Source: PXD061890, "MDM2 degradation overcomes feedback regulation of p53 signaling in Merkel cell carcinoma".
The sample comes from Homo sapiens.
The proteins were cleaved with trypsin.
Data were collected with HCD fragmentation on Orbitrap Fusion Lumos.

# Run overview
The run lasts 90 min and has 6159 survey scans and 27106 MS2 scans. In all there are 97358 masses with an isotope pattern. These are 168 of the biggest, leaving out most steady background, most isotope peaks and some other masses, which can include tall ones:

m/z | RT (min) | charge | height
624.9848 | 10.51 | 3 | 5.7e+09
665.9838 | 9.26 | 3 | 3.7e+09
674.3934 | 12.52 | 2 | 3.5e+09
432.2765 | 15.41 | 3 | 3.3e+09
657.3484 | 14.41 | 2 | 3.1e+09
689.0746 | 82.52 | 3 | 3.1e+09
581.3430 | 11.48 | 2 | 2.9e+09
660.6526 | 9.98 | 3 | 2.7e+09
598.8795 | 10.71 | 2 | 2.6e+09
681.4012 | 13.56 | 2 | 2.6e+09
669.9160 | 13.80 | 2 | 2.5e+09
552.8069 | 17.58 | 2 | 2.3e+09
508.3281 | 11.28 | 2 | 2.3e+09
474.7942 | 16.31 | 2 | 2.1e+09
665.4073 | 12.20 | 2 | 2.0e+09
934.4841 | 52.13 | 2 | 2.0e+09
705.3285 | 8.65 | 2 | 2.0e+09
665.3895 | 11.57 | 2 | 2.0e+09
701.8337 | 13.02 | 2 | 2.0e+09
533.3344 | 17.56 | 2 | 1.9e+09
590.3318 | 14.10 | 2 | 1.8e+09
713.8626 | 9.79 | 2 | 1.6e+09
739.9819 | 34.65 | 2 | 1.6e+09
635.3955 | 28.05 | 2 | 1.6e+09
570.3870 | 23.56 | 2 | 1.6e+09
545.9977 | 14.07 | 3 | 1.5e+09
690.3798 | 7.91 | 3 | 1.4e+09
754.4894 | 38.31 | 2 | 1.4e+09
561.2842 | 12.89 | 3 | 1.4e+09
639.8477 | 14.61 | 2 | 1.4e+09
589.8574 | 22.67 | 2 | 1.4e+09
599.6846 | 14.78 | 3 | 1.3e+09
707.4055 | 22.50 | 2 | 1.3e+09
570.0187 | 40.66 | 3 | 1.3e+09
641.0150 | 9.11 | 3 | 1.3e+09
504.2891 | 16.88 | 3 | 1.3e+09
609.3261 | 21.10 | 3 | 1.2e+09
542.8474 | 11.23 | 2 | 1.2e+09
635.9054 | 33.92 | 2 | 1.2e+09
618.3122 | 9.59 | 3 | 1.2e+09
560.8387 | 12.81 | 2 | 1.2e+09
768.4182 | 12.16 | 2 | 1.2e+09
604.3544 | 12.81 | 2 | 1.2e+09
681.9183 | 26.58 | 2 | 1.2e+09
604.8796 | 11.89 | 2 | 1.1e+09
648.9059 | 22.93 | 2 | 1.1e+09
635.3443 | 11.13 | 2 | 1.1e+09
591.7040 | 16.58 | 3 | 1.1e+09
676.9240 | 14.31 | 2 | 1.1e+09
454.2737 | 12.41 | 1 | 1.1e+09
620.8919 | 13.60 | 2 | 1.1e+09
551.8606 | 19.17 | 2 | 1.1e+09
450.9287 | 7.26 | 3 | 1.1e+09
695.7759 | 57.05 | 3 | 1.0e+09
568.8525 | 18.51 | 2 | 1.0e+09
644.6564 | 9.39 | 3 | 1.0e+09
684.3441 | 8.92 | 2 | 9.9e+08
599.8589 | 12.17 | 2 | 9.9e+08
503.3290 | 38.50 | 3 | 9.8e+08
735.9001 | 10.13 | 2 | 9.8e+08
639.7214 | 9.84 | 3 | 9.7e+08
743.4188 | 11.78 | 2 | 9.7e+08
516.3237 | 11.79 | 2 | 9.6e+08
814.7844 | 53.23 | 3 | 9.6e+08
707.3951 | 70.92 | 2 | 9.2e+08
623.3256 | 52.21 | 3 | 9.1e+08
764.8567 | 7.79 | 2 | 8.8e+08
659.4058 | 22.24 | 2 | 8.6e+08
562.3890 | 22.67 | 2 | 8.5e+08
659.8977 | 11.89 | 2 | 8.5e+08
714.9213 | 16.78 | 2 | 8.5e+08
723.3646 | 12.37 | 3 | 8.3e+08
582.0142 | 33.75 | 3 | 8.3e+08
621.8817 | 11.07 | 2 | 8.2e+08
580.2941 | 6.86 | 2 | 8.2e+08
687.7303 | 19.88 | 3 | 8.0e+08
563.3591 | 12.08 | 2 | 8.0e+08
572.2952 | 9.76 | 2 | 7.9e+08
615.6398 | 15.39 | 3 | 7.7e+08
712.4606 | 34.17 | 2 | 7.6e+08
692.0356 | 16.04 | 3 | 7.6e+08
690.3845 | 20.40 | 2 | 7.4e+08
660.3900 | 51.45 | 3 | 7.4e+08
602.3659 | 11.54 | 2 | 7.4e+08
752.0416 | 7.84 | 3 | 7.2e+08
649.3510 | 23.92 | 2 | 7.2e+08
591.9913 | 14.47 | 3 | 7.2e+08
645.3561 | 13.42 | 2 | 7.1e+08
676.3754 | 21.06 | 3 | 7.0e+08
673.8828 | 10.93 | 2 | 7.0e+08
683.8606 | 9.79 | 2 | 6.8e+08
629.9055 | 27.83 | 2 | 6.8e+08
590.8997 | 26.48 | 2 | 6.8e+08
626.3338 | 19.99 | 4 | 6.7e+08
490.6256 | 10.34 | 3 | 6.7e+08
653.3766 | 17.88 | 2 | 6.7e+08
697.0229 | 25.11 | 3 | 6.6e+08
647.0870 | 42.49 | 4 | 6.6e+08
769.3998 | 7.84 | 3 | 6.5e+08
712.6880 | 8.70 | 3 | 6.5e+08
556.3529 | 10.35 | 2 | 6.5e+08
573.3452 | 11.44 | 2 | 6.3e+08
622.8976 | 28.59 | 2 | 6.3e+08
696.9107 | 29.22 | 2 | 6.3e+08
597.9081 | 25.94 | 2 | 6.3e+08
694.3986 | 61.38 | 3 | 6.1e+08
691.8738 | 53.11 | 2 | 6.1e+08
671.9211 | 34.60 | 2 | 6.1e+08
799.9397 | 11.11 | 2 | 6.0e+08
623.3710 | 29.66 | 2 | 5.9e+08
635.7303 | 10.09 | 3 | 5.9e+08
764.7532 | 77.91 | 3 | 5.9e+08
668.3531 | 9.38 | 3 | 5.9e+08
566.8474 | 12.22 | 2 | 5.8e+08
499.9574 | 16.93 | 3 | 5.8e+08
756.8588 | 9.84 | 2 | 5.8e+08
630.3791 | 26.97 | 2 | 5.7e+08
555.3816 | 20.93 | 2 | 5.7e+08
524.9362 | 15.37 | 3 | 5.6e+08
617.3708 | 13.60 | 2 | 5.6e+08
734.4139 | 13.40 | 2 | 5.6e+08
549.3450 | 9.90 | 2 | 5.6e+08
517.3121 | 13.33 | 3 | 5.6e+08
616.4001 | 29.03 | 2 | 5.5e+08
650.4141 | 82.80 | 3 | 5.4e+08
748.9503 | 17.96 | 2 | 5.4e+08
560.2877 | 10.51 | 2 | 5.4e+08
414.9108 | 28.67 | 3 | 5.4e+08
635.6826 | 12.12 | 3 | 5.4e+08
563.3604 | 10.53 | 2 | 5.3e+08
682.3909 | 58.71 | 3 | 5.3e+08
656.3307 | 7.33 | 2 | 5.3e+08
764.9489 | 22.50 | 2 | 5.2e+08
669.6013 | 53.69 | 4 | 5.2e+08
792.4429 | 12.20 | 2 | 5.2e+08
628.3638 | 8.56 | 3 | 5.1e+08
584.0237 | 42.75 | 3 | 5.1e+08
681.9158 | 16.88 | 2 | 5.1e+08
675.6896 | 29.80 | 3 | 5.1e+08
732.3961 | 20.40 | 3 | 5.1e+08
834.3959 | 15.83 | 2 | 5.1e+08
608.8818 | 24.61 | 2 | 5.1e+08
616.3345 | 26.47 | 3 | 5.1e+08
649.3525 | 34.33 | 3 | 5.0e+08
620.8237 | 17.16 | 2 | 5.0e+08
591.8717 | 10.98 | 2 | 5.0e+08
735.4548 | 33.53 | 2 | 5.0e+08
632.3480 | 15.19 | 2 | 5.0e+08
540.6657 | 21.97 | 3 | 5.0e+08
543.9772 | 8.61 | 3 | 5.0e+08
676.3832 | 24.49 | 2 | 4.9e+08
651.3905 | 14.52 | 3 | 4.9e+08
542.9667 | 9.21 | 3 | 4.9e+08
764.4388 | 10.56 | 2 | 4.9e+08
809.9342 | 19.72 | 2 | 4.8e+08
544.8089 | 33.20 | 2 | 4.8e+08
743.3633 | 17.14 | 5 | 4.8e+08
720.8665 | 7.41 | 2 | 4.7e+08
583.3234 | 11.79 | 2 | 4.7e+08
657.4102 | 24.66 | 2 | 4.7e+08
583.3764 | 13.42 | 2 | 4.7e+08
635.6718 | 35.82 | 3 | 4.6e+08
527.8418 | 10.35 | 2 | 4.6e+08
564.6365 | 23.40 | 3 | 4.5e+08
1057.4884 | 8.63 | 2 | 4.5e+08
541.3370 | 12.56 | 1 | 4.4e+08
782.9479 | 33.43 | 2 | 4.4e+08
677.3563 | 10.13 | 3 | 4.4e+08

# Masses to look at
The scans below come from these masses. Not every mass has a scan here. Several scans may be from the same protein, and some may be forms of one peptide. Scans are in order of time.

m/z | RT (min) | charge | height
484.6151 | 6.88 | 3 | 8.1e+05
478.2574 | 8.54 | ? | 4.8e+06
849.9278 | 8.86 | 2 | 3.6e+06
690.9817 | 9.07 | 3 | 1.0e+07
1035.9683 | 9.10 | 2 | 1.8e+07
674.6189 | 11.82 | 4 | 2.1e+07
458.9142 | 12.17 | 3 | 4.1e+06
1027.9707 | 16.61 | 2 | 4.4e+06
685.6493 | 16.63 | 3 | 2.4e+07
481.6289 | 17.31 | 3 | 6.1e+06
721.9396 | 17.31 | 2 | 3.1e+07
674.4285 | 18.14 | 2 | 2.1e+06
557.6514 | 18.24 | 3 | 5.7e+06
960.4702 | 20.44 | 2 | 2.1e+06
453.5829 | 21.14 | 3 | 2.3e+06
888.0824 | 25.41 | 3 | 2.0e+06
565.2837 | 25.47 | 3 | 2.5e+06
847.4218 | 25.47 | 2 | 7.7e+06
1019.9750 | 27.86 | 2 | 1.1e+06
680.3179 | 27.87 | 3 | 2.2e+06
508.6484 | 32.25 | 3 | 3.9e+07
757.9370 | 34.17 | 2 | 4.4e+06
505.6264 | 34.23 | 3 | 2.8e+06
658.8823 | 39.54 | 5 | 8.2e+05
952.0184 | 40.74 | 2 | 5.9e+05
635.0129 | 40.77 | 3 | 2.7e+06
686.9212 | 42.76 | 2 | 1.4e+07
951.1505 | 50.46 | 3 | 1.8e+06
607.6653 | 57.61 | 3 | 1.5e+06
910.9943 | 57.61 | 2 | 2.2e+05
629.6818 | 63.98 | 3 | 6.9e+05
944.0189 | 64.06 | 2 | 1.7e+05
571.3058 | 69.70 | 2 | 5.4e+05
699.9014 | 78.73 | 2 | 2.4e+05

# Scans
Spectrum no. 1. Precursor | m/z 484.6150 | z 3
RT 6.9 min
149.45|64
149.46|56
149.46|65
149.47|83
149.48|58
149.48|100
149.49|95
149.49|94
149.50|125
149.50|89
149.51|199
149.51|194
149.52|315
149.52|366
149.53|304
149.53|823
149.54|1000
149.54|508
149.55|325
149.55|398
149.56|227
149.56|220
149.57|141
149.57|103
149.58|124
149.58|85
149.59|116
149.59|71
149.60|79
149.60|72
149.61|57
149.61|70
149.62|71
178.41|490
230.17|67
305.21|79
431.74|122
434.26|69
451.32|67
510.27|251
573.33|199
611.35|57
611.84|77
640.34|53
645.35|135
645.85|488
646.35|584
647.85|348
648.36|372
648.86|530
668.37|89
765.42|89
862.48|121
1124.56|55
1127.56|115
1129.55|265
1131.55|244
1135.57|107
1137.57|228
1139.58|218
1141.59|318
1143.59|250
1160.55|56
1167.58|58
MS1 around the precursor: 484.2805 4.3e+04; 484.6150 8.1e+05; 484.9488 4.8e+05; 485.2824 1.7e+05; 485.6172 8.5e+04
Labelled peaks:
ion	m/z
y1 +K[TMTpro]	451.32
y2 +C[Carbamidomethyl]	611.35
y3 +G	668.37
y4 +P	765.42
y5 +P	862.48
y5^2	431.74
b1 +[TMTpro]-E	434.26
b2-NH3	573.33
whole tag	305.21
Rank 1: [TMTpro]-ERPPGC[Carbamidomethyl]K[TMTpro]
Reliability: very likely, 90%

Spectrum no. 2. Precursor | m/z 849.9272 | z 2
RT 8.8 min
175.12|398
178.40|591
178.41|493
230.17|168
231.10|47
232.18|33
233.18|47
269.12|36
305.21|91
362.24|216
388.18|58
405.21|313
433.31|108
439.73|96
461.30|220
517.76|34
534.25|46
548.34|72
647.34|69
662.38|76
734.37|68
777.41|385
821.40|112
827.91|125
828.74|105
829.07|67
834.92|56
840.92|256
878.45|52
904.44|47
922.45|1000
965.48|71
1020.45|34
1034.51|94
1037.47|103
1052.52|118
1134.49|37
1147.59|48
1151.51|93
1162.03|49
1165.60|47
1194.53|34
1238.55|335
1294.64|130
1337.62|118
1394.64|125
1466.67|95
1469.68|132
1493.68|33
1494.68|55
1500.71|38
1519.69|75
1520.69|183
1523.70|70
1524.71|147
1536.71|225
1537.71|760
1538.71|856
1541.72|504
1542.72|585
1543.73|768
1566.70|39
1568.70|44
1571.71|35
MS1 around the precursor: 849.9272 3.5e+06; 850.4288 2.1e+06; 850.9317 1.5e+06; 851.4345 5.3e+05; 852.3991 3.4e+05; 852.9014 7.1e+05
Labelled peaks:
ion	m/z
y1 +R	175.12
y3 +TE	405.21
y4 +E	534.25
y5 +L	647.34
y6 +S	734.37
y7 +S	821.40
y8 +T	922.45
y9 +D	1037.47
y10 +N	1151.51
y11 +S	1238.55
y12 +V	1337.62
b1 +[TMTpro]-G	362.24
b2 +V	461.30
b3 +S	548.34
b4 +N	662.38
b5 +D	777.41
b6 +T	878.45
b7 +S	965.48
b8 +S	1052.52
b9 +L	1165.60
b10 +E	1294.64
y3-NH3	388.18
y8-H2O	904.44
y9-NH3	1020.45
y10-NH3	1134.49
b8-H2O	1034.51
b9-H2O	1147.59
a2	433.31
precursor-H2O^2	840.92
int. ET	231.10
whole tag	305.21
Rank 1: [TMTpro]-GVSNDTSSLETER
Reliability: near certain, 99%

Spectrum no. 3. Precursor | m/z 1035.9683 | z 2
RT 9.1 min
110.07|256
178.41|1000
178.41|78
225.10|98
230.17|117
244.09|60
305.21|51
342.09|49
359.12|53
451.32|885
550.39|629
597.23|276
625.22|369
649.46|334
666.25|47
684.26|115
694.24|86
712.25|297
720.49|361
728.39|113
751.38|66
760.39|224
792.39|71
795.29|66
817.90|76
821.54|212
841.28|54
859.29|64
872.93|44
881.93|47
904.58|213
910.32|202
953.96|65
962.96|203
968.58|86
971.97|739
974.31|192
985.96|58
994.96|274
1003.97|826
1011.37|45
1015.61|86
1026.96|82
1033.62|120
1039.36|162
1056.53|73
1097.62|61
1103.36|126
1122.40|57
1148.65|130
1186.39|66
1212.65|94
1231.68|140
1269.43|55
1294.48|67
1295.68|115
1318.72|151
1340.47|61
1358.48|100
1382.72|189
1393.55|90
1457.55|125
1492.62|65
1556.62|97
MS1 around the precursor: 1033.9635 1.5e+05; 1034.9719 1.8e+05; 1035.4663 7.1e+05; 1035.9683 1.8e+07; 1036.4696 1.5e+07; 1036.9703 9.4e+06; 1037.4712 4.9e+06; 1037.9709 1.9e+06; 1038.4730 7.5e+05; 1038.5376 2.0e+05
Labelled peaks:
ion	m/z
y1 +K[TMTpro]	451.32
y2 +V	550.39
y3 +V	649.46
y4 +A	720.49
y5 +T	821.54
y6 +M[Oxidation]	968.58
y7 +E	1097.62
y8 +D	1212.65
y11^2 +HSM[Oxidation]	792.39
b5	625.22
b6 +S	712.25
b7 +M[Oxidation]	859.29
b8 +D	974.31
b9 +E	1103.36
y6-CH4SO	904.58
y7-CH4SO	1033.62
y8-CH4SO	1148.65
y9-CH4SO	1295.68
y10-CH4SO	1382.72
y11-CH4SO^2	760.39
b6-H2O	694.24
b7-CH4SO	795.29
b7-H2O	841.28
b8-CH4SO	910.32
b9-CH4SO	1039.36
b10-CH4SO	1186.39
b12-CH4SO	1358.48
b13-CH4SO	1457.55
b14-CH4SO	1556.62
a5	597.23
a6	684.26
precursor-CH4SO^2	1003.97
precursor-H2O^2	1026.96
int. DQD	359.12
Imm-H	110.07
whole tag	305.21
Rank 1: [Acetyl]-SDQDHSM[Oxidation]DEM[Oxidation]TAVVK[TMTpro]
Reliability: near certain, 99%

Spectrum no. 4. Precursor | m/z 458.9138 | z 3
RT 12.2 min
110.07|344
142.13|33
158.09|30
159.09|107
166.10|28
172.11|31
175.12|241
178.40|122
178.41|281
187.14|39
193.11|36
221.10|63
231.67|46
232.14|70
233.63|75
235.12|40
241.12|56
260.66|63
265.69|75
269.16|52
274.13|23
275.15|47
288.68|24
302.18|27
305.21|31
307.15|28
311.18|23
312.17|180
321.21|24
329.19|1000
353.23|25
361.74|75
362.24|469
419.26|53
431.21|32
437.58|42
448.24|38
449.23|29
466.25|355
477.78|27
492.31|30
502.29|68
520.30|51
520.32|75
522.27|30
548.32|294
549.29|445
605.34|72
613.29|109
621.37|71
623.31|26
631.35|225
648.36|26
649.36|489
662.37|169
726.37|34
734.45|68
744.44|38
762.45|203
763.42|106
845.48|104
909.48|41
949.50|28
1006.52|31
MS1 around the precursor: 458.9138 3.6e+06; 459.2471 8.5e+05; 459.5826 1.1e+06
Labelled peaks:
ion	m/z
y1 +R	175.12
y2 +G	232.14
y3 +P	329.19
y4 +H	466.25
y4^2	233.63
y5 +M[Oxidation]	613.29
y5^2	307.15
y6 +L	726.37
b1 +[TMTpro]-G	362.24
b2 +W	548.32
b3 +T	649.36
b4 +L	762.45
b5 +M[Oxidation]	909.48
y1-NH3	158.09
y3-H2O	311.18
y3-NH3	312.17
y4-H2O	448.24
y4-NH3	449.23
y5-CH4SO	549.29
y5-CH4SO^2	275.15
y6-CH4SO	662.37
y7-CH4SO	763.42
y8-CH4SO	949.50
b3-H2O	631.35
b4-H2O	744.44
b5-CH4SO	845.48
a2	520.32
a3	621.37
a4	734.45
precursor-CH4SO^3	437.58
int. HP	235.12
Imm-H	110.07
Imm-W	159.09
whole tag	305.21
Rank 1: [TMTpro]-GWTLM[Oxidation]HPGR
Reliability: near certain, 99%

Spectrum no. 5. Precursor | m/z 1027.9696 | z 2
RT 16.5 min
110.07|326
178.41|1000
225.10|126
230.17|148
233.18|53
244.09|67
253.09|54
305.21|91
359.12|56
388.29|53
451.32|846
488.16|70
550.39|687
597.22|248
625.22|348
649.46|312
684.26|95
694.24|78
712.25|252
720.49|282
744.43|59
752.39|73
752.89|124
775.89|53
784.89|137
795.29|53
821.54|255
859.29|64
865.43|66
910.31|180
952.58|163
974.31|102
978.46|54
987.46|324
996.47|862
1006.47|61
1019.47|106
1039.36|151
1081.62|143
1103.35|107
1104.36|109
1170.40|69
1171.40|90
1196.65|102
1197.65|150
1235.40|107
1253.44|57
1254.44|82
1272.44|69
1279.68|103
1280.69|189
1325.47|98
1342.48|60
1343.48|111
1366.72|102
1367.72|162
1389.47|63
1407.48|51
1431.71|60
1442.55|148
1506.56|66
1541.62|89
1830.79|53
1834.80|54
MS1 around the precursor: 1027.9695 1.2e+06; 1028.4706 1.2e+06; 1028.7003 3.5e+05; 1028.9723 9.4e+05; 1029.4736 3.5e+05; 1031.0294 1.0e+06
Compared with scan 3, the neutral mass is about 16.00 Da lighter. Recurring here: that scan's b7, b8, b9, y1, y2, y3, y4 and y5. Moved by the same mass: that scan's y6 to 952.58, y7 to 1081.62, y8 to 1196.65.
Labelled peaks:
ion	m/z
y1 +K[TMTpro]	451.32
y2 +V	550.39
y3 +V	649.46
y4 +A	720.49
y5 +T	821.54
y6 +M	952.58
y7 +E	1081.62
y8 +D	1196.65
b4	488.16
b5 +H	625.22
b6 +S	712.25
b7 +M[Oxidation]	859.29
b8 +D	974.31
b9 +E	1103.35
y9-CH4SO	1279.68
y10-CH4SO	1366.72
b6-H2O	694.24
b7-CH4SO	795.29
b8-CH4SO	910.31
b9-CH4SO	1039.36
b10-CH4SO	1170.40
b12-CH4SO	1342.48
a5	597.22
a6	684.26
int. HS	225.10
int. DQ	244.09
int. DH	253.09
int. DQD	359.12
Imm-H	110.07
whole tag	305.21
b9 iso1	1104.36
b10-CH4SO iso1	1171.40
y8 iso1	1197.65
y10-CH4SO iso1	1367.72
Rank 1: [Acetyl]-SDQDHSM[Oxidation]DEMTAVVK[TMTpro]
Reliability: near certain, 99%

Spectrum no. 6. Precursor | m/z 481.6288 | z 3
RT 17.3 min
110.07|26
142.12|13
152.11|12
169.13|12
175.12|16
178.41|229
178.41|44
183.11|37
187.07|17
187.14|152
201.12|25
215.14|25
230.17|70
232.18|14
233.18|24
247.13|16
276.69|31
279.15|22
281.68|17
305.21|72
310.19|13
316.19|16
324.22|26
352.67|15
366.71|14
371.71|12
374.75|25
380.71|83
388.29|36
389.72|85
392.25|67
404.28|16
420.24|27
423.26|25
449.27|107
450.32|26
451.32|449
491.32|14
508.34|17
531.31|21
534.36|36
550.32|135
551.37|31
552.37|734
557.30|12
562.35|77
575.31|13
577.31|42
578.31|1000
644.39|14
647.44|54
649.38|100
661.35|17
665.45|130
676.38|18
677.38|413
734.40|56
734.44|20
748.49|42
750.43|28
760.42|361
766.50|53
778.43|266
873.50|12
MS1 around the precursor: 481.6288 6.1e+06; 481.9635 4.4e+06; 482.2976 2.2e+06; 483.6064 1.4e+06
Labelled peaks:
ion	m/z
y1 +K[TMTpro]	451.32
y2 +T	552.37
y2^2	276.69
y3 +L	665.45
y4 +T	766.50
b1 +[TMTpro]-S	392.25
b2 +G	449.27
b3 +E	578.31
b4 +V	677.38
b5 +T	778.43
y2-H2O	534.36
y3-H2O	647.44
y3-H2O^2	324.22
y4-H2O	748.49
y4-H2O^2	374.75
b5-H2O	760.42
b6-H2O	873.50
a3	550.32
a4	649.38
a5	750.43
int. VT-H2O	183.11
int. GE	187.07
int. TL-CO	187.14
int. VT	201.12
int. TL	215.14
int. TLT	316.19
whole tag	305.21
Rank 1: [TMTpro]-SGEVTLTK[TMTpro]
Reliability: near certain, 99%

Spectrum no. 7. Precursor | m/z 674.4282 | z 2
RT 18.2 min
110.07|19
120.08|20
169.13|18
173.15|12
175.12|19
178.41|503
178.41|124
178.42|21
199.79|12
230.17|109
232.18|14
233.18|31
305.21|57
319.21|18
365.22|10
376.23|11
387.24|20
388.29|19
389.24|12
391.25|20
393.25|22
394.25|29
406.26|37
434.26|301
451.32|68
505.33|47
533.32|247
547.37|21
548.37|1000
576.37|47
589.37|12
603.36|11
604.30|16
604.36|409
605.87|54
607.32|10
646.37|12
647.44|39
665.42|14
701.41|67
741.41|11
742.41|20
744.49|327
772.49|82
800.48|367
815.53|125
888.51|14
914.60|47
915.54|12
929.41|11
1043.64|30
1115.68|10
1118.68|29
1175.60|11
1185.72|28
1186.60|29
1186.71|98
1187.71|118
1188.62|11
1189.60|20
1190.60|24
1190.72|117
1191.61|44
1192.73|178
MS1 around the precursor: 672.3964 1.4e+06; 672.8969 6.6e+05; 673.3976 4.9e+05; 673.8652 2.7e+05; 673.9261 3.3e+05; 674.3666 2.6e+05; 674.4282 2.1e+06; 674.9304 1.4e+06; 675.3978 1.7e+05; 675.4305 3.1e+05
Labelled peaks:
ion	m/z
y1 +K[TMTpro]	451.32
y2 +P	548.37
y3 +V	647.44
y4 +P	744.49
y5 +A	815.53
y6 +V	914.60
b1 +[TMTpro]-E	434.26
b2 +V	533.32
b3 +A	604.36
b4 +P	701.41
b5 +V	800.48
a1	406.26
a2	505.33
a3	576.37
a5	772.49
precursor-H2O^2	665.42
int. APVP	365.22
whole tag	305.21
Rank 1: [TMTpro]-EVAPVPK[TMTpro]
Reliability: near certain, 99%

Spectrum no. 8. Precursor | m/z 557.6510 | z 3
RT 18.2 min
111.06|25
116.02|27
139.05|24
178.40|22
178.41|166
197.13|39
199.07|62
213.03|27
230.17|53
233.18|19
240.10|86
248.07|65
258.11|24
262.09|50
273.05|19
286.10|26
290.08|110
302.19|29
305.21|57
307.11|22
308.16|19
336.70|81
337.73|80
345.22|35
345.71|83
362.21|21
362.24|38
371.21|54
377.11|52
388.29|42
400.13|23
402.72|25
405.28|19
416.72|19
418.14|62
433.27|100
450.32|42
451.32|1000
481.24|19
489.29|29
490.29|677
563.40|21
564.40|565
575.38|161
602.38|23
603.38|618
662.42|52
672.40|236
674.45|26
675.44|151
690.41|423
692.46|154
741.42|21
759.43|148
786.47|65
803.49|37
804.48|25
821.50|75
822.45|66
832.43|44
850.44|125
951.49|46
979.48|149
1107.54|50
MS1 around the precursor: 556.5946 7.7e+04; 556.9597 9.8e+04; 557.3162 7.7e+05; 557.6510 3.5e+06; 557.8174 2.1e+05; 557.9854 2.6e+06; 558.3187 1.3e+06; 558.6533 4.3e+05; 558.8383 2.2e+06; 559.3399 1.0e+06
Labelled peaks:
ion	m/z
y1 +K[TMTpro]	451.32
y2 +L	564.40
y3 +Q	692.46
y4 +E	821.50
b1 +[TMTpro]-G	362.24
b2 +A	433.27
b3 +G	490.29
b4 +L	603.38
b5 +S	690.41
b6 +C[Carbamidomethyl]	850.44
b7 +E	979.48
b8 +Q	1107.54
y3-H2O	674.45
y3-NH3	675.44
y4-H2O	803.49
y4-NH3	804.48
b5-H2O	672.40
b6-H2O	832.43
a2	405.28
a4	575.38
a5	662.42
a6	822.45
a7	951.49
int. EQ-H2O	240.10
int. SC[Carbamidomethyl]	248.07
int. EQ	258.11
int. C[Carbamidomethyl]E-CO	262.09
int. C[Carbamidomethyl]E	290.08
int. SC[Carbamidomethyl]E	377.11
int. C[Carbamidomethyl]EQ-H2O	400.13
int. C[Carbamidomethyl]EQ	418.14
whole tag	305.21
Rank 1: [TMTpro]-GAGLSC[Carbamidomethyl]EQLK[TMTpro]
Reliability: near certain, 99%

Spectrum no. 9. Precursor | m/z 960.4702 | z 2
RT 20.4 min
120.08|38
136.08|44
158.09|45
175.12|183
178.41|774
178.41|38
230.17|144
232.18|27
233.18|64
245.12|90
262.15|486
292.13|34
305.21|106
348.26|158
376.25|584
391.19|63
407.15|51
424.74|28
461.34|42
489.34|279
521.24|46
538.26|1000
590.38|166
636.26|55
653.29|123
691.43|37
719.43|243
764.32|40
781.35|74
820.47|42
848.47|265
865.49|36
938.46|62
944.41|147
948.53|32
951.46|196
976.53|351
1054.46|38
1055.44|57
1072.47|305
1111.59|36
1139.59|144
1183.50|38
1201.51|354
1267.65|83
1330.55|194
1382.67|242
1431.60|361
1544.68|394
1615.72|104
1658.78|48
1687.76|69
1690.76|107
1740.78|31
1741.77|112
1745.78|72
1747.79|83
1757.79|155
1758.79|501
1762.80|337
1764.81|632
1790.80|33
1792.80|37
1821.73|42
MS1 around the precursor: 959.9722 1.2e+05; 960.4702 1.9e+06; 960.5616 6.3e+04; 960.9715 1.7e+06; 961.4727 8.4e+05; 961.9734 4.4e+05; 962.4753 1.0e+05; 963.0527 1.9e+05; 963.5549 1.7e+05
Labelled peaks:
ion	m/z
y1 +R	175.12
y2 +S	262.15
y3 +E	391.19
y4 +F	538.26
y5 +D	653.29
y6 +Q	781.35
y7 +Y	944.41
y8 +Q	1072.47
y9 +E	1201.51
y10 +E	1330.55
y11 +T	1431.60
y12 +L	1544.68
b1 +[TMTpro]-A	376.25
b2 +L	489.34
b3 +T	590.38
b4 +E	719.43
b5 +E	848.47
b6 +Q	976.53
b7 +Y	1139.59
b8 +Q	1267.65
b9 +D	1382.67
b11 +FE	1658.78
y1-NH3	158.09
y2-NH3	245.12
y4-NH3	521.24
y5-NH3	636.26
y6-NH3	764.32
y8-H2O	1054.46
y8-NH3	1055.44
y9-H2O	1183.50
a1	348.26
a2	461.34
a4	691.43
a5	820.47
a6	948.53
a7	1111.59
precursor-H2O^2	951.46
int. QY	292.13
int. YQD	407.15
Imm-F	120.08
Imm-Y	136.08
whole tag	305.21
Rank 1: [TMTpro]-ALTEEQYQDFESR
Reliability: near certain, 99%

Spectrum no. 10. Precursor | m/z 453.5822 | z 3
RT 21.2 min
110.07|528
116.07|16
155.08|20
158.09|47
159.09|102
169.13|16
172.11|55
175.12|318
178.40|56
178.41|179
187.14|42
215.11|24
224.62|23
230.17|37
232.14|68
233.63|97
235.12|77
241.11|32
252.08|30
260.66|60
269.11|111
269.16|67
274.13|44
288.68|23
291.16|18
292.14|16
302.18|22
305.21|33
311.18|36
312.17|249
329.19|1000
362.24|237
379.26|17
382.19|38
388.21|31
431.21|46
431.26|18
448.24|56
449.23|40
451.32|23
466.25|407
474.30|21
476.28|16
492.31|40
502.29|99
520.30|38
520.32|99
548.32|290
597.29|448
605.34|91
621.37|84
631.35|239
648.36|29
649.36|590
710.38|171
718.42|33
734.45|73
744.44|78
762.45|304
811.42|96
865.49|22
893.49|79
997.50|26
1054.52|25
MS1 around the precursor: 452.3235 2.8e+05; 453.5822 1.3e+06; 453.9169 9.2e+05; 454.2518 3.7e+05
Compared with scan 4, this peptide measures about 15.99 Da lighter. Recurring here: that scan's b2, b3, b4, y1, y2, y3, y4 and y4^2. Moved by the same mass: scan 4's b5 to 893.49, y5 to 597.29, y6 to 710.38.
Labelled peaks:
ion	m/z
y1 +R	175.12
y2 +G	232.14
y3 +P	329.19
y4 +H	466.25
y4^2	233.63
y5 +M	597.29
y6 +L	710.38
y7 +T	811.42
y8 +W	997.50
b1 +[TMTpro]-G	362.24
b2 +W	548.32
b3 +T	649.36
b4 +L	762.45
b5 +M	893.49
y1-NH3	158.09
y2-NH3	215.11
y3-H2O	311.18
y3-NH3	312.17
y4-H2O	448.24
y4-NH3	449.23
b3-H2O	631.35
b4-H2O	744.44
a2	520.32
a3	621.37
a4	734.45
a5	865.49
int. PG	155.08
int. HP	235.12
int. MH-CO	241.11
int. MH	269.11
int. HPG	292.14
int. LMH	382.19
Imm-H	110.07
Imm-W	159.09
whole tag	305.21
Rank 1: [TMTpro]-GWTLMHPGR
Reliability: near certain, 99%

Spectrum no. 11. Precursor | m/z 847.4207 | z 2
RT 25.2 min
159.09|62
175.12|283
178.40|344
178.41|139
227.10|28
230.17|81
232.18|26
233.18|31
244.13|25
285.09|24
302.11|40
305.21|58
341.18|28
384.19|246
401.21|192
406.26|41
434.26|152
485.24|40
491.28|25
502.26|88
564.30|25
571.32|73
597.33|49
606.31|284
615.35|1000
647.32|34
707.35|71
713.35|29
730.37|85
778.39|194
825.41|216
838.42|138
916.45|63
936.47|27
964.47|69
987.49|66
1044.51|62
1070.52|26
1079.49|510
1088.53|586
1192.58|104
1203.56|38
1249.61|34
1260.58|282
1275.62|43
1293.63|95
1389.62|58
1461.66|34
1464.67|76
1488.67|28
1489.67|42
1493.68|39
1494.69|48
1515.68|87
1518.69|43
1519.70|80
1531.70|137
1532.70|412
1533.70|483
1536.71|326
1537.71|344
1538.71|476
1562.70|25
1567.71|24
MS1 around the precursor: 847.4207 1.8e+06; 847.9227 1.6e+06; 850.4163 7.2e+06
Labelled peaks:
ion	m/z
y1 +R	175.12
y3 +PE	401.21
y4 +T	502.26
y5 +L	615.35
y6 +D	730.37
y7 +W	916.45
y8 +A	987.49
y9 +T	1088.53
y10 +D	1203.56
y11 +G	1260.58
b1 +[TMTpro]-E	434.26
b2 +G	491.28
b3 +D	606.31
b4 +T	707.35
b5 +A	778.39
b6 +W	964.47
b7 +D	1079.49
b8 +L	1192.58
b9 +T	1293.63
y3-NH3	384.19
y4-NH3	485.24
y5-H2O	597.33
y6-NH3	713.35
y9-H2O	1070.52
b9-H2O	1275.62
a1	406.26
a6	936.47
precursor-H2O^2	838.42
int. PE	227.10
int. WD	302.11
Imm-W	159.09
whole tag	305.21
Rank 1: [TMTpro]-EGDTAWDLTPER
Reliability: near certain, 99%

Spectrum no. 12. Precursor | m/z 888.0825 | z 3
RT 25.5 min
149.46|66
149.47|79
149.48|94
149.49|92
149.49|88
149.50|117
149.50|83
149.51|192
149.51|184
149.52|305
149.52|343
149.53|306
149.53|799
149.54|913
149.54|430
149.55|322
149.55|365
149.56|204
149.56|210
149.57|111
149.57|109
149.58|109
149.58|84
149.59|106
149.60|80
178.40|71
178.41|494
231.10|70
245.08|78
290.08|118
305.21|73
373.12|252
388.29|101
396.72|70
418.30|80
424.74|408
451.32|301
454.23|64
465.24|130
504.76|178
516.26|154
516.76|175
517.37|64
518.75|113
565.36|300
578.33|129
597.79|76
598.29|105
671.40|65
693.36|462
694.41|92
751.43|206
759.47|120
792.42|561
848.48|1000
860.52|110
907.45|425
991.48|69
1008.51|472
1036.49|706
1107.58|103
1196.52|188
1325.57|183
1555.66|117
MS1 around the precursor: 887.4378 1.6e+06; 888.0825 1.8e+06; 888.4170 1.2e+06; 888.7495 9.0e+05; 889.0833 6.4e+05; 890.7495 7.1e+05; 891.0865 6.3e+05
Labelled peaks:
ion	m/z
y1 +K[TMTpro]	451.32
y2 +N	565.36
y3 +E	694.41
y4 +G	751.43
y5 +P	848.48
y5^2	424.74
y6 +C[Carbamidomethyl]	1008.51
y6^2	504.76
y7 +V	1107.58
b1 +[TMTpro]-C[Carbamidomethyl]	465.24
b2 +L	578.33
b3 +D	693.36
b4 +V	792.42
b5 +D	907.45
b6 +E	1036.49
b7 +C[Carbamidomethyl]	1196.52
b8 +E	1325.57
b10 +TE	1555.66
y6-NH3	991.48
int. ET	231.10
int. DE	245.08
int. EC[Carbamidomethyl]	290.08
whole tag	305.21
Rank 1: [TMTpro]-C[Carbamidomethyl]LDVDEC[Carbamidomethyl]ETEVC[Carbamidomethyl]PGENK[TMTpro]
Reliability: near certain, 99%

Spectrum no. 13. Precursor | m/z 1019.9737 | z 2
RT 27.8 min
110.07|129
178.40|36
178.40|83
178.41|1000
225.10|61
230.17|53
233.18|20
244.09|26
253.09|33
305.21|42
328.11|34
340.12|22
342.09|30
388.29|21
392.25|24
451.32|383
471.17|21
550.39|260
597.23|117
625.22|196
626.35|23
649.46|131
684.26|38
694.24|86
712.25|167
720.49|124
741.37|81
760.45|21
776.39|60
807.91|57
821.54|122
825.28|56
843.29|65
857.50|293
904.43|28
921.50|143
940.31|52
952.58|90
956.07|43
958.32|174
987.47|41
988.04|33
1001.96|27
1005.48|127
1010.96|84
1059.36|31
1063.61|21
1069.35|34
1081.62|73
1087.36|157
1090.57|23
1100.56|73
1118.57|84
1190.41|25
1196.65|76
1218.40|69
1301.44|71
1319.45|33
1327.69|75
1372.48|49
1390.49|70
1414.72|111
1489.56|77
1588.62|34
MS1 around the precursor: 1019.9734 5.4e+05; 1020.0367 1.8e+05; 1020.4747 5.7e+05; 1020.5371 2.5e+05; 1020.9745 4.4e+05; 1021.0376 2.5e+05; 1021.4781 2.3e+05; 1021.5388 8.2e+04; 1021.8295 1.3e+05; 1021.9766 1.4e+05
Against scan 5, the neutral mass is about 15.99 Da lighter. Recurring here: scan 5's y1, y2, y3, y4, y5, y6, y7 and y8. Shifted by that mass: that scan's b7 to 843.29, b8 to 958.32, b9 to 1087.36.
Labelled peaks:
ion	m/z
y1 +K[TMTpro]	451.32
y2 +V	550.39
y3 +V	649.46
y4 +A	720.49
y5 +T	821.54
y6 +M	952.58
y7 +E	1081.62
y8 +D	1196.65
y9 +M	1327.69
y10 +S	1414.72
y11^2 +H	776.39
b5	625.22
b6 +S	712.25
b7 +M	843.29
b8 +D	958.32
b9 +E	1087.36
b10 +M	1218.40
b11 +T	1319.45
b12 +A	1390.49
b13 +V	1489.56
b14 +V	1588.62
y7-H2O	1063.61
b6-H2O	694.24
b7-H2O	825.28
b8-H2O	940.31
b9-H2O	1069.35
b11-H2O	1301.44
b12-H2O	1372.48
a5	597.23
a6	684.26
a9	1059.36
a10	1190.41
precursor-H2O^2	1010.96
int. HS	225.10
int. DQ	244.09
int. DH	253.09
int. DHS	340.12
int. DHSM	471.17
Imm-H	110.07
whole tag	305.21
Rank 1: [Acetyl]-SDQDHSMDEMTAVVK[TMTpro]
Reliability: near certain, 99%

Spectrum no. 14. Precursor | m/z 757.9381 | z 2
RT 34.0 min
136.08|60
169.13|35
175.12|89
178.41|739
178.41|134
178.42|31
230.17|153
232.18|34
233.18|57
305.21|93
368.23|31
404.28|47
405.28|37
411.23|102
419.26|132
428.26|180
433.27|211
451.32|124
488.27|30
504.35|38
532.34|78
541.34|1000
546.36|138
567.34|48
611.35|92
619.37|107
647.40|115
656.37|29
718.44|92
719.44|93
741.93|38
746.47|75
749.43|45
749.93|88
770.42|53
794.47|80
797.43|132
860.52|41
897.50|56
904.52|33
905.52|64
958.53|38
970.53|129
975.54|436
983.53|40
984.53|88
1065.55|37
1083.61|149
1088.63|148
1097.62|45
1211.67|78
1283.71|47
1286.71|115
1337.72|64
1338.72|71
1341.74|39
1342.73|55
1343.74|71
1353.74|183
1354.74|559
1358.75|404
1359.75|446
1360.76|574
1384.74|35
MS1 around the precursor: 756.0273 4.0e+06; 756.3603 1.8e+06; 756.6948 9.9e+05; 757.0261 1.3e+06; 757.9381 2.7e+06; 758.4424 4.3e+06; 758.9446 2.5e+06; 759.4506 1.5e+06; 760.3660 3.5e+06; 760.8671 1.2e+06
Labelled peaks:
ion	m/z
y1 +K[TMTpro]	451.32
y2 +C[Carbamidomethyl]	611.35
y3 +W	797.43
y5 +SV	983.53
b1 +[TMTpro]-N	419.26
b2 +I	532.34
b3 +S	619.37
b4 +V	718.44
b5 +W	904.52
a2	504.35
whole tag	305.21
Rank 1: [TMTpro]-NISVWC[Carbamidomethyl]K[TMTpro]
Reliability: very likely, 90%

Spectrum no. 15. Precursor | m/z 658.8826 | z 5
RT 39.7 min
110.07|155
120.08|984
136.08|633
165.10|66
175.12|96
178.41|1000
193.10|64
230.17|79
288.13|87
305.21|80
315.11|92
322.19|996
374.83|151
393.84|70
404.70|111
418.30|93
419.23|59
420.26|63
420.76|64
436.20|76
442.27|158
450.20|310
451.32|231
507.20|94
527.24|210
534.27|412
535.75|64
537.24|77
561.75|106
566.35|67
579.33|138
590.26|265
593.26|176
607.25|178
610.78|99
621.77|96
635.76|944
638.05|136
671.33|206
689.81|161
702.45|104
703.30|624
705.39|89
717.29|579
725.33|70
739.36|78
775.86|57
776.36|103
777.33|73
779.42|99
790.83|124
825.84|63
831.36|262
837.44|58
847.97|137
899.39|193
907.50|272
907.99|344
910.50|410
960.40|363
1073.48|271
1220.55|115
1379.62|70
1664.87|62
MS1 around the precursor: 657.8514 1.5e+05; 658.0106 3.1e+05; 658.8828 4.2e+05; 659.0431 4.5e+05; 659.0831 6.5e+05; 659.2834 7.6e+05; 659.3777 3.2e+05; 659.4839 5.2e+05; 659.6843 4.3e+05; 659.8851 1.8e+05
Labelled peaks:
ion	m/z
y1 +R	175.12
y2 +F	322.19
y4 +PD	534.27
y5 +H	671.33
y6 +C[Carbamidomethyl]	831.36
y7 +E	960.40
y8 +L	1073.48
y8^2	537.24
y9 +F	1220.55
y9^2	610.78
y11^2 +GT	689.81
y12^2 +A	725.33
y13^2 +T	775.86
b1 +[TMTpro]-H	442.27
b2 +H	579.33
b3 +C[Carbamidomethyl]	739.36
b4 +C[Carbamidomethyl]	899.39
b4^2	450.20
b6^2 +PG	527.24
b7^2 +C[Carbamidomethyl]	607.25
b8^2 +G	635.76
b9^2 +Y	717.29
b10^2 +F	790.83
int. C[Carbamidomethyl]PG	315.11
int. GTFL	419.23
Imm-H	110.07
Imm-F	120.08
Imm-Y	136.08
whole tag	305.21
y13^2 iso1	776.36
Rank 1: [TMTpro]-HHC[Carbamidomethyl]C[Carbamidomethyl]PGC[Carbamidomethyl]GYFC[Carbamidomethyl]TAGTFLEC[Carbamidomethyl]HPDFR
Reliability: near certain, 99%

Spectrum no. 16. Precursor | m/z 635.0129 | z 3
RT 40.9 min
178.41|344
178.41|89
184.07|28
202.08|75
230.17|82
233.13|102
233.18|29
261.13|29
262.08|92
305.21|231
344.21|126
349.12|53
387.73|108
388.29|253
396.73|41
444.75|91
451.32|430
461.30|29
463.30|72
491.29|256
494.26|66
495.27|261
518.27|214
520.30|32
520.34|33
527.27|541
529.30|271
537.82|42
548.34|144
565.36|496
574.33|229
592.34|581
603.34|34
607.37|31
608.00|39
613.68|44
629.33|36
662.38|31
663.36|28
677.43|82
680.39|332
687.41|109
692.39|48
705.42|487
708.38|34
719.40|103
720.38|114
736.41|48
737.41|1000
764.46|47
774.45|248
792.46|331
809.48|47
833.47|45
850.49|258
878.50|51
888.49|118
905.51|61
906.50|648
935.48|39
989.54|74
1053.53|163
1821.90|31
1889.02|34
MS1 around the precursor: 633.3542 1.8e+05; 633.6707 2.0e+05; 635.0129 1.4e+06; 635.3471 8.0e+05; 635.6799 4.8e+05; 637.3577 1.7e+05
Labelled peaks:
ion	m/z
y1 +K[TMTpro]	451.32
y2 +N	565.36
y3 +D	680.39
y4 +G	737.41
y5 +L	850.49
b1 +[TMTpro]-W	491.29
b2 +T	592.34
b3 +L	705.42
b4 +S	792.46
b5 +N	906.50
b6 +M[Oxidation]	1053.53
y2-NH3	548.34
y3-H2O	662.38
y3-NH3	663.36
y4-H2O	719.40
y4-NH3	720.38
y5-NH3	833.47
b2-H2O	574.33
b3-H2O	687.41
b4-H2O	774.45
b5-H2O	888.49
b6-CH4SO	989.54
a1	463.30
a3	677.43
a4	764.46
a5	878.50
precursor-CH4SO^3	613.68
int. SN-H2O	184.07
int. SN	202.08
int. M[Oxidation]L-CO	233.13
int. M[Oxidation]L	261.13
int. NM[Oxidation]	262.08
int. SNM[Oxidation]	349.12
whole tag	305.21
Rank 1: [TMTpro]-WTLSNM[Oxidation]LGDNK[TMTpro]
Reliability: near certain, 99%

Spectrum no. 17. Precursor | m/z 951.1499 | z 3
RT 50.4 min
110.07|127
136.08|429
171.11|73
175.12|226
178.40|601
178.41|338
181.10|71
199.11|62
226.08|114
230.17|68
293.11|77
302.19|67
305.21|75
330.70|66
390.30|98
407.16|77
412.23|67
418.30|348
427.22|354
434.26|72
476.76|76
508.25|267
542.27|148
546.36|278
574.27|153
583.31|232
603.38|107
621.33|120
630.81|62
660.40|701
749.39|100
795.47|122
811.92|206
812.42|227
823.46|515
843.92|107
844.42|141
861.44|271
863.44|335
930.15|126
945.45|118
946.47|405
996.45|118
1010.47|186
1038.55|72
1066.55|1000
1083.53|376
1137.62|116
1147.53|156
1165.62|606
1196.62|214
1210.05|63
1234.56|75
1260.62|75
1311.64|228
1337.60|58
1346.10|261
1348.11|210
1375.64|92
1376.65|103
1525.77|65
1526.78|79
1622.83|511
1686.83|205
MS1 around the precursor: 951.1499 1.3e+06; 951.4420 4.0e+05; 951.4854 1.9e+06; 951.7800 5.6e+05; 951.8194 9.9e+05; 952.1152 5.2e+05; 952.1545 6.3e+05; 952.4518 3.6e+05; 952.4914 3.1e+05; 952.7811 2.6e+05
Labelled peaks:
ion	m/z
y1 +R	175.12
y4 +GFE	508.25
y5 +I	621.33
y6 +Q	749.39
y7 +N	863.44
y8 +M[Oxidation]	1010.47
y9 +H	1147.53
y9^2	574.27
y10 +I	1260.62
y10^2	630.81
y11 +D	1375.64
y14 +PTI	1686.83
y14^2	843.92
b1 +[TMTpro]-I	418.30
b2 +Q	546.36
b3 +G	603.38
b4 +G	660.40
b5 +Y	823.46
b7 +EN	1066.55
b8 +V	1165.62
y8-CH4SO	946.47
y9-CH4SO	1083.53
y9-CH4SO^2	542.27
y10-CH4SO	1196.62
y11-CH4SO	1311.64
y13-CH4SO	1525.77
y14-CH4SO	1622.83
y14-CH4SO^2	811.92
a1	390.30
a5	795.47
a7	1038.55
a8	1137.62
int. IG	171.11
int. PT-H2O	181.10
int. PT	199.11
int. YE	293.11
int. YEN	407.16
int. PTID	427.22
Imm-H	110.07
Imm-Y	136.08
whole tag	305.21
y14-CH4SO^2 iso1	812.42
y14^2 iso1	844.42
y11 iso1	1376.65
y13-CH4SO iso1	1526.78
Rank 1: [TMTpro]-IQGGYENVPTIDIHM[Oxidation]NQIGFER
Reliability: near certain, 99%

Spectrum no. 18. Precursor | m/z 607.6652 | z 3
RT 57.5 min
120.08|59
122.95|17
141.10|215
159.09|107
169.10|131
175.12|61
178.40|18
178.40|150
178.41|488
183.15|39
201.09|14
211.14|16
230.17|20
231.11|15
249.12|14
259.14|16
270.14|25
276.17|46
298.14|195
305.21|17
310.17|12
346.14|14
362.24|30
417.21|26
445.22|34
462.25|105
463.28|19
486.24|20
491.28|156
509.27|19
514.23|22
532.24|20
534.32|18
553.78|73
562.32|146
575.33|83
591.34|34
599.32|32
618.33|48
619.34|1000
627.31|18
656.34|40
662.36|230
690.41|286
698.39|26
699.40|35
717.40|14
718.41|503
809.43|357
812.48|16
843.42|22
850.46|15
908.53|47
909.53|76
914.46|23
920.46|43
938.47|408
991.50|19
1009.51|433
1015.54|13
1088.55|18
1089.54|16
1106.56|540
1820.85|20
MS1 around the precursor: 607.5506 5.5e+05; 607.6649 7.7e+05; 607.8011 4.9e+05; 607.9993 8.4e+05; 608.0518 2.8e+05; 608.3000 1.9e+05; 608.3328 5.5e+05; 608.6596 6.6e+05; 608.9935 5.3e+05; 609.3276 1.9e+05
Labelled peaks:
ion	m/z
y1 +R	175.12
y4 +SHS	486.24
y5 +L	599.32
y6 +V	698.39
y8 +PL	908.53
b2 +[TMTpro]-M[Oxidation]G	509.27
b3 +F	656.34
Imm-F	120.08
Imm-W	159.09
whole tag	305.21
Rank 1: [TMTpro]-M[Oxidation]GFWAPLVLSHSR
Reliability: very likely, 90%

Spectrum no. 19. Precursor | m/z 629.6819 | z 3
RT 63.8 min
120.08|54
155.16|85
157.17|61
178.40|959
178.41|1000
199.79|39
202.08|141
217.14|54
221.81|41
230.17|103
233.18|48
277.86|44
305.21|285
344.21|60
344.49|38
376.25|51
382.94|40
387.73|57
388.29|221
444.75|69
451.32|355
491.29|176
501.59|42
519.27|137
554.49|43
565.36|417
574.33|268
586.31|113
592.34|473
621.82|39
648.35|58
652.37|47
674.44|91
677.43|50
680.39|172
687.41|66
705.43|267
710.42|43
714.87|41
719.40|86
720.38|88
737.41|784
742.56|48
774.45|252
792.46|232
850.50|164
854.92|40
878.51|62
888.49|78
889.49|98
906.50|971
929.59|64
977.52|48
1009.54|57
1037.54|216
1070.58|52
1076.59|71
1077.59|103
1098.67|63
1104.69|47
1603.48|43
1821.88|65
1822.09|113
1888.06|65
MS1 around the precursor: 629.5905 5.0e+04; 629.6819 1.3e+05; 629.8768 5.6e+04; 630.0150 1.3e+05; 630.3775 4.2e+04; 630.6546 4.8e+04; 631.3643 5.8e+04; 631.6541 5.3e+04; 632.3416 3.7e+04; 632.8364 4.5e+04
Compared with scan 16, this peptide measures about 15.99 Da lighter. The peaks in common include that scan's b3, b4, b5, y1, y2, y3, y4 and y5. Moved by the same mass: that scan's b6 to 1037.54.
Labelled peaks:
ion	m/z
y1 +K[TMTpro]	451.32
y2 +N	565.36
y3 +D	680.39
y4 +G	737.41
y5 +L	850.50
y9^2	648.35
b1 +[TMTpro]-W	491.29
b2 +T	592.34
b3 +L	705.43
b4 +S	792.46
b5 +N	906.50
b6 +M	1037.54
y4-H2O	719.40
y4-NH3	720.38
b2-H2O	574.33
b3-H2O	687.41
b4-H2O	774.45
b5-H2O	888.49
a3	677.43
a5	878.51
a6	1009.54
int. SN	202.08
whole tag	305.21
Rank 1: [TMTpro]-WTLSNMLGDNK[TMTpro]
Reliability: near certain, 99%

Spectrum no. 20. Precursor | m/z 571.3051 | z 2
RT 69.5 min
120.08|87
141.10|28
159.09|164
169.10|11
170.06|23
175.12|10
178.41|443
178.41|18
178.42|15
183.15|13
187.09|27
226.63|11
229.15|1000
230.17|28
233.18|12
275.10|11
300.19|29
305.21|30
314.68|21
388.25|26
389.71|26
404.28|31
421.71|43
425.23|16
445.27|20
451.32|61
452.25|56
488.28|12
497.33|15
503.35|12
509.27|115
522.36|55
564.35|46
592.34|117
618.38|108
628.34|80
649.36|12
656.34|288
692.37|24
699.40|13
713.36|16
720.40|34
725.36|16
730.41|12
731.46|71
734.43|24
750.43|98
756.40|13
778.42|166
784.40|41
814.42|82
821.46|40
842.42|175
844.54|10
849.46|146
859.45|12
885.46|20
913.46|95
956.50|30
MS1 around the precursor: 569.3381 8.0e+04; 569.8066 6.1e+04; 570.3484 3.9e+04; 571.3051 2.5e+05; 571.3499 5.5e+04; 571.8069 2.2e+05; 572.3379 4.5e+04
Relative to scan 18, this peptide measures about 679.38 Da lighter. The peaks in common include that scan's b2 and b3. Shifted by that mass: that scan's y8 to 229.15 (y2 here).
Labelled peaks:
ion	m/z
y2 +PL	229.15
y3 +A	300.19
b1 +[TMTpro]-M[Oxidation]	452.25
b2 +G	509.27
b3 +F	656.34
b4 +W	842.42
b5 +A	913.46
b2-CH4SO	445.27
b3-CH4SO	592.34
b4-CH4SO	778.42
b5-CH4SO	849.46
a3	628.34
a4	814.42
a5	885.46
int. AP-CO	141.10
int. AP	169.10
Imm-F	120.08
Imm-W	159.09
whole tag	305.21
Rank 1: [TMTpro]-M[Oxidation]GFWAPL
Reliability: very likely, 95%

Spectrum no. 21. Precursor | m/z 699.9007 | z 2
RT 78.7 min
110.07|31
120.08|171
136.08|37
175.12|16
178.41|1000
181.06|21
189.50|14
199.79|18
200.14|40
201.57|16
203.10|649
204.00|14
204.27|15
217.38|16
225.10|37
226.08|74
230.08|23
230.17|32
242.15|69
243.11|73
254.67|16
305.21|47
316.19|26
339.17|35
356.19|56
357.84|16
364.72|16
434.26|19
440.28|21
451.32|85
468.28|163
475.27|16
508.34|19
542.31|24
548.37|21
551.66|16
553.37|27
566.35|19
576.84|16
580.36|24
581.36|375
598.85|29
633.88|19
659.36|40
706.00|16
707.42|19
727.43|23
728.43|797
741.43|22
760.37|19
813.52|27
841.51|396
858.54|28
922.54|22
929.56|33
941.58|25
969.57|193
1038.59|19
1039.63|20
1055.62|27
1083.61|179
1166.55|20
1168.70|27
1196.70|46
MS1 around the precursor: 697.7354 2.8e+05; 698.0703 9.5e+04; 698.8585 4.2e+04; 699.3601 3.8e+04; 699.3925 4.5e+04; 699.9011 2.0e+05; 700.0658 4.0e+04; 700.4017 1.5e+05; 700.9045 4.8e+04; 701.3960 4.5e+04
Labelled peaks:
ion	m/z
y2 +PS	203.10
y3 +L	316.19
b1 +[TMTpro]-Y	468.28
b2 +L	581.36
b3 +F	728.43
b4 +L	841.51
b5 +Q	969.57
b6 +N	1083.61
b7 +L	1196.70
a1	440.28
a2	553.37
a4	813.52
a5	941.58
a6	1055.62
a7	1168.70
int. LQ	242.15
int. QN	243.11
int. LQN	356.19
Imm-F	120.08
Imm-Y	136.08
whole tag	305.21
Rank 1: [TMTpro]-YLFLQNLPS
Reliability: near certain, 99%

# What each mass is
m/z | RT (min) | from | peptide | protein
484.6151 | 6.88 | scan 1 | [TMTpro]-ERPPGC[Carbamidomethyl]K[TMTpro] | ENOX2 (or a close relative)
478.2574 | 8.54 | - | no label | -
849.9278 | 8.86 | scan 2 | [TMTpro]-GVSNDTSSLETER | EHMT2
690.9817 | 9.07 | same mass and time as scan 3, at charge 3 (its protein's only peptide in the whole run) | [Acetyl]-SDQDHSM[Oxidation]DEM[Oxidation]TAVVK[TMTpro] | SP1 (rests on one peptide)
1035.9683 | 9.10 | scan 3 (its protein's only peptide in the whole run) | [Acetyl]-SDQDHSM[Oxidation]DEM[Oxidation]TAVVK[TMTpro] | SP1 (rests on one peptide)
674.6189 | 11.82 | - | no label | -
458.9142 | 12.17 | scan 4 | [TMTpro]-GWTLM[Oxidation]HPGR | PLOD1
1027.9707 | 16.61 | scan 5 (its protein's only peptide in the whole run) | [Acetyl]-SDQDHSM[Oxidation]DEMTAVVK[TMTpro] | SP1 (rests on one peptide)
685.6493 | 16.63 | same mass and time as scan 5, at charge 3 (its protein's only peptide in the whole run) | [Acetyl]-SDQDHSM[Oxidation]DEMTAVVK[TMTpro] | SP1 (rests on one peptide)
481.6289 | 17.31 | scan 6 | [TMTpro]-SGEVTLTK[TMTpro] | EHMT2
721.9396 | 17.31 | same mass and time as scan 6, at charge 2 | [TMTpro]-SGEVTLTK[TMTpro] | EHMT2
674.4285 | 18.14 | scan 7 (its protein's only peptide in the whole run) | [TMTpro]-EVAPVPK[TMTpro] | QPRT (rests on one peptide)
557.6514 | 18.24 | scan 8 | [TMTpro]-GAGLSC[Carbamidomethyl]EQLK[TMTpro] | NSUN6
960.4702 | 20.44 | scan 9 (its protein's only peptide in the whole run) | [TMTpro]-ALTEEQYQDFESR | ATP9B (rests on one peptide)
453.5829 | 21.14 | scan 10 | [TMTpro]-GWTLMHPGR | PLOD1
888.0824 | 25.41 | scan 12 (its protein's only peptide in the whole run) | [TMTpro]-C[Carbamidomethyl]LDVDEC[Carbamidomethyl]ETEVC[Carbamidomethyl]PGENK[TMTpro] | CRELD1 (rests on one peptide)
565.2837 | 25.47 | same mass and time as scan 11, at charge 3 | [TMTpro]-EGDTAWDLTPER | EHMT2
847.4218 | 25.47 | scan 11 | [TMTpro]-EGDTAWDLTPER | EHMT2
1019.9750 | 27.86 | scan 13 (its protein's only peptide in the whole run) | [Acetyl]-SDQDHSMDEMTAVVK[TMTpro] | SP1 (rests on one peptide)
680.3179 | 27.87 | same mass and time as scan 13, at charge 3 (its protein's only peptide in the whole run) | [Acetyl]-SDQDHSMDEMTAVVK[TMTpro] | SP1 (rests on one peptide)
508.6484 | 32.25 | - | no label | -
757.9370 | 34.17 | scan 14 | [TMTpro]-NISVWC[Carbamidomethyl]K[TMTpro] | ENOX2
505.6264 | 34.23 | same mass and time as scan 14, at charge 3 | [TMTpro]-NISVWC[Carbamidomethyl]K[TMTpro] | ENOX2
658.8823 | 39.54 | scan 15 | [TMTpro]-HHC[Carbamidomethyl]C[Carbamidomethyl]PGC[Carbamidomethyl]GYFC[Carbamidomethyl]TAGTFLEC[Carbamidomethyl]HPDFR | EHMT2
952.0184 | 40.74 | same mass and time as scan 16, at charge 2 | [TMTpro]-WTLSNM[Oxidation]LGDNK[TMTpro] | CHMP7
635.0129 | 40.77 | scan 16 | [TMTpro]-WTLSNM[Oxidation]LGDNK[TMTpro] | CHMP7
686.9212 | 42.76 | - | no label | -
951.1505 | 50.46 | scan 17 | [TMTpro]-IQGGYENVPTIDIHM[Oxidation]NQIGFER | PLOD1
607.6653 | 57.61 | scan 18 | [TMTpro]-M[Oxidation]GFWAPLVLSHSR | CHMP7
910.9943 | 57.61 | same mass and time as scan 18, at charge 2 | [TMTpro]-M[Oxidation]GFWAPLVLSHSR | CHMP7
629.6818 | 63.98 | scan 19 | [TMTpro]-WTLSNMLGDNK[TMTpro] | CHMP7
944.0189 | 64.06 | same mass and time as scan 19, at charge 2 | [TMTpro]-WTLSNMLGDNK[TMTpro] | CHMP7
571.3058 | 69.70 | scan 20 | [TMTpro]-M[Oxidation]GFWAPL | CHMP7
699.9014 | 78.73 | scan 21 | [TMTpro]-YLFLQNLPS | NSUN6

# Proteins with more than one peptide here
- Scans 1 and 14: 2 peptides of Ecto-NOX disulfide-thiol exchanger 2 (ENOX2, Q16206). These scans cover residues 122-128 and 358-364 of its 610 residues. 1 of the peptides could also come from a close relative.
- Scans 2, 6, 11 and 15: 4 peptides of Histone-lysine N-methyltransferase EHMT2 (EHMT2, Q96KQ7). These scans cover residues 246-253, 406-418, 491-514 and 883-894 of its 1210 residues.
- Scans 4, 10 and 17: 2 peptides of Procollagen-lysine,2-oxoglutarate 5-dioxygenase 1 (PLOD1, Q02809). These scans cover residues 589-610 and 695-703 of its 727 residues.
- Scans 8 and 21: 2 peptides of tRNA (cytosine(72)-C(5))-methyltransferase NSUN6 (NSUN6, Q8TEA1). These scans cover residues 215-223 and 410-419 of its 469 residues.
- Scans 16, 18, 19 and 20: 3 peptides of Charged multivesicular body protein 7 (CHMP7, Q8WUX9). These scans cover residues 53-65 and 133-143 of its 453 residues.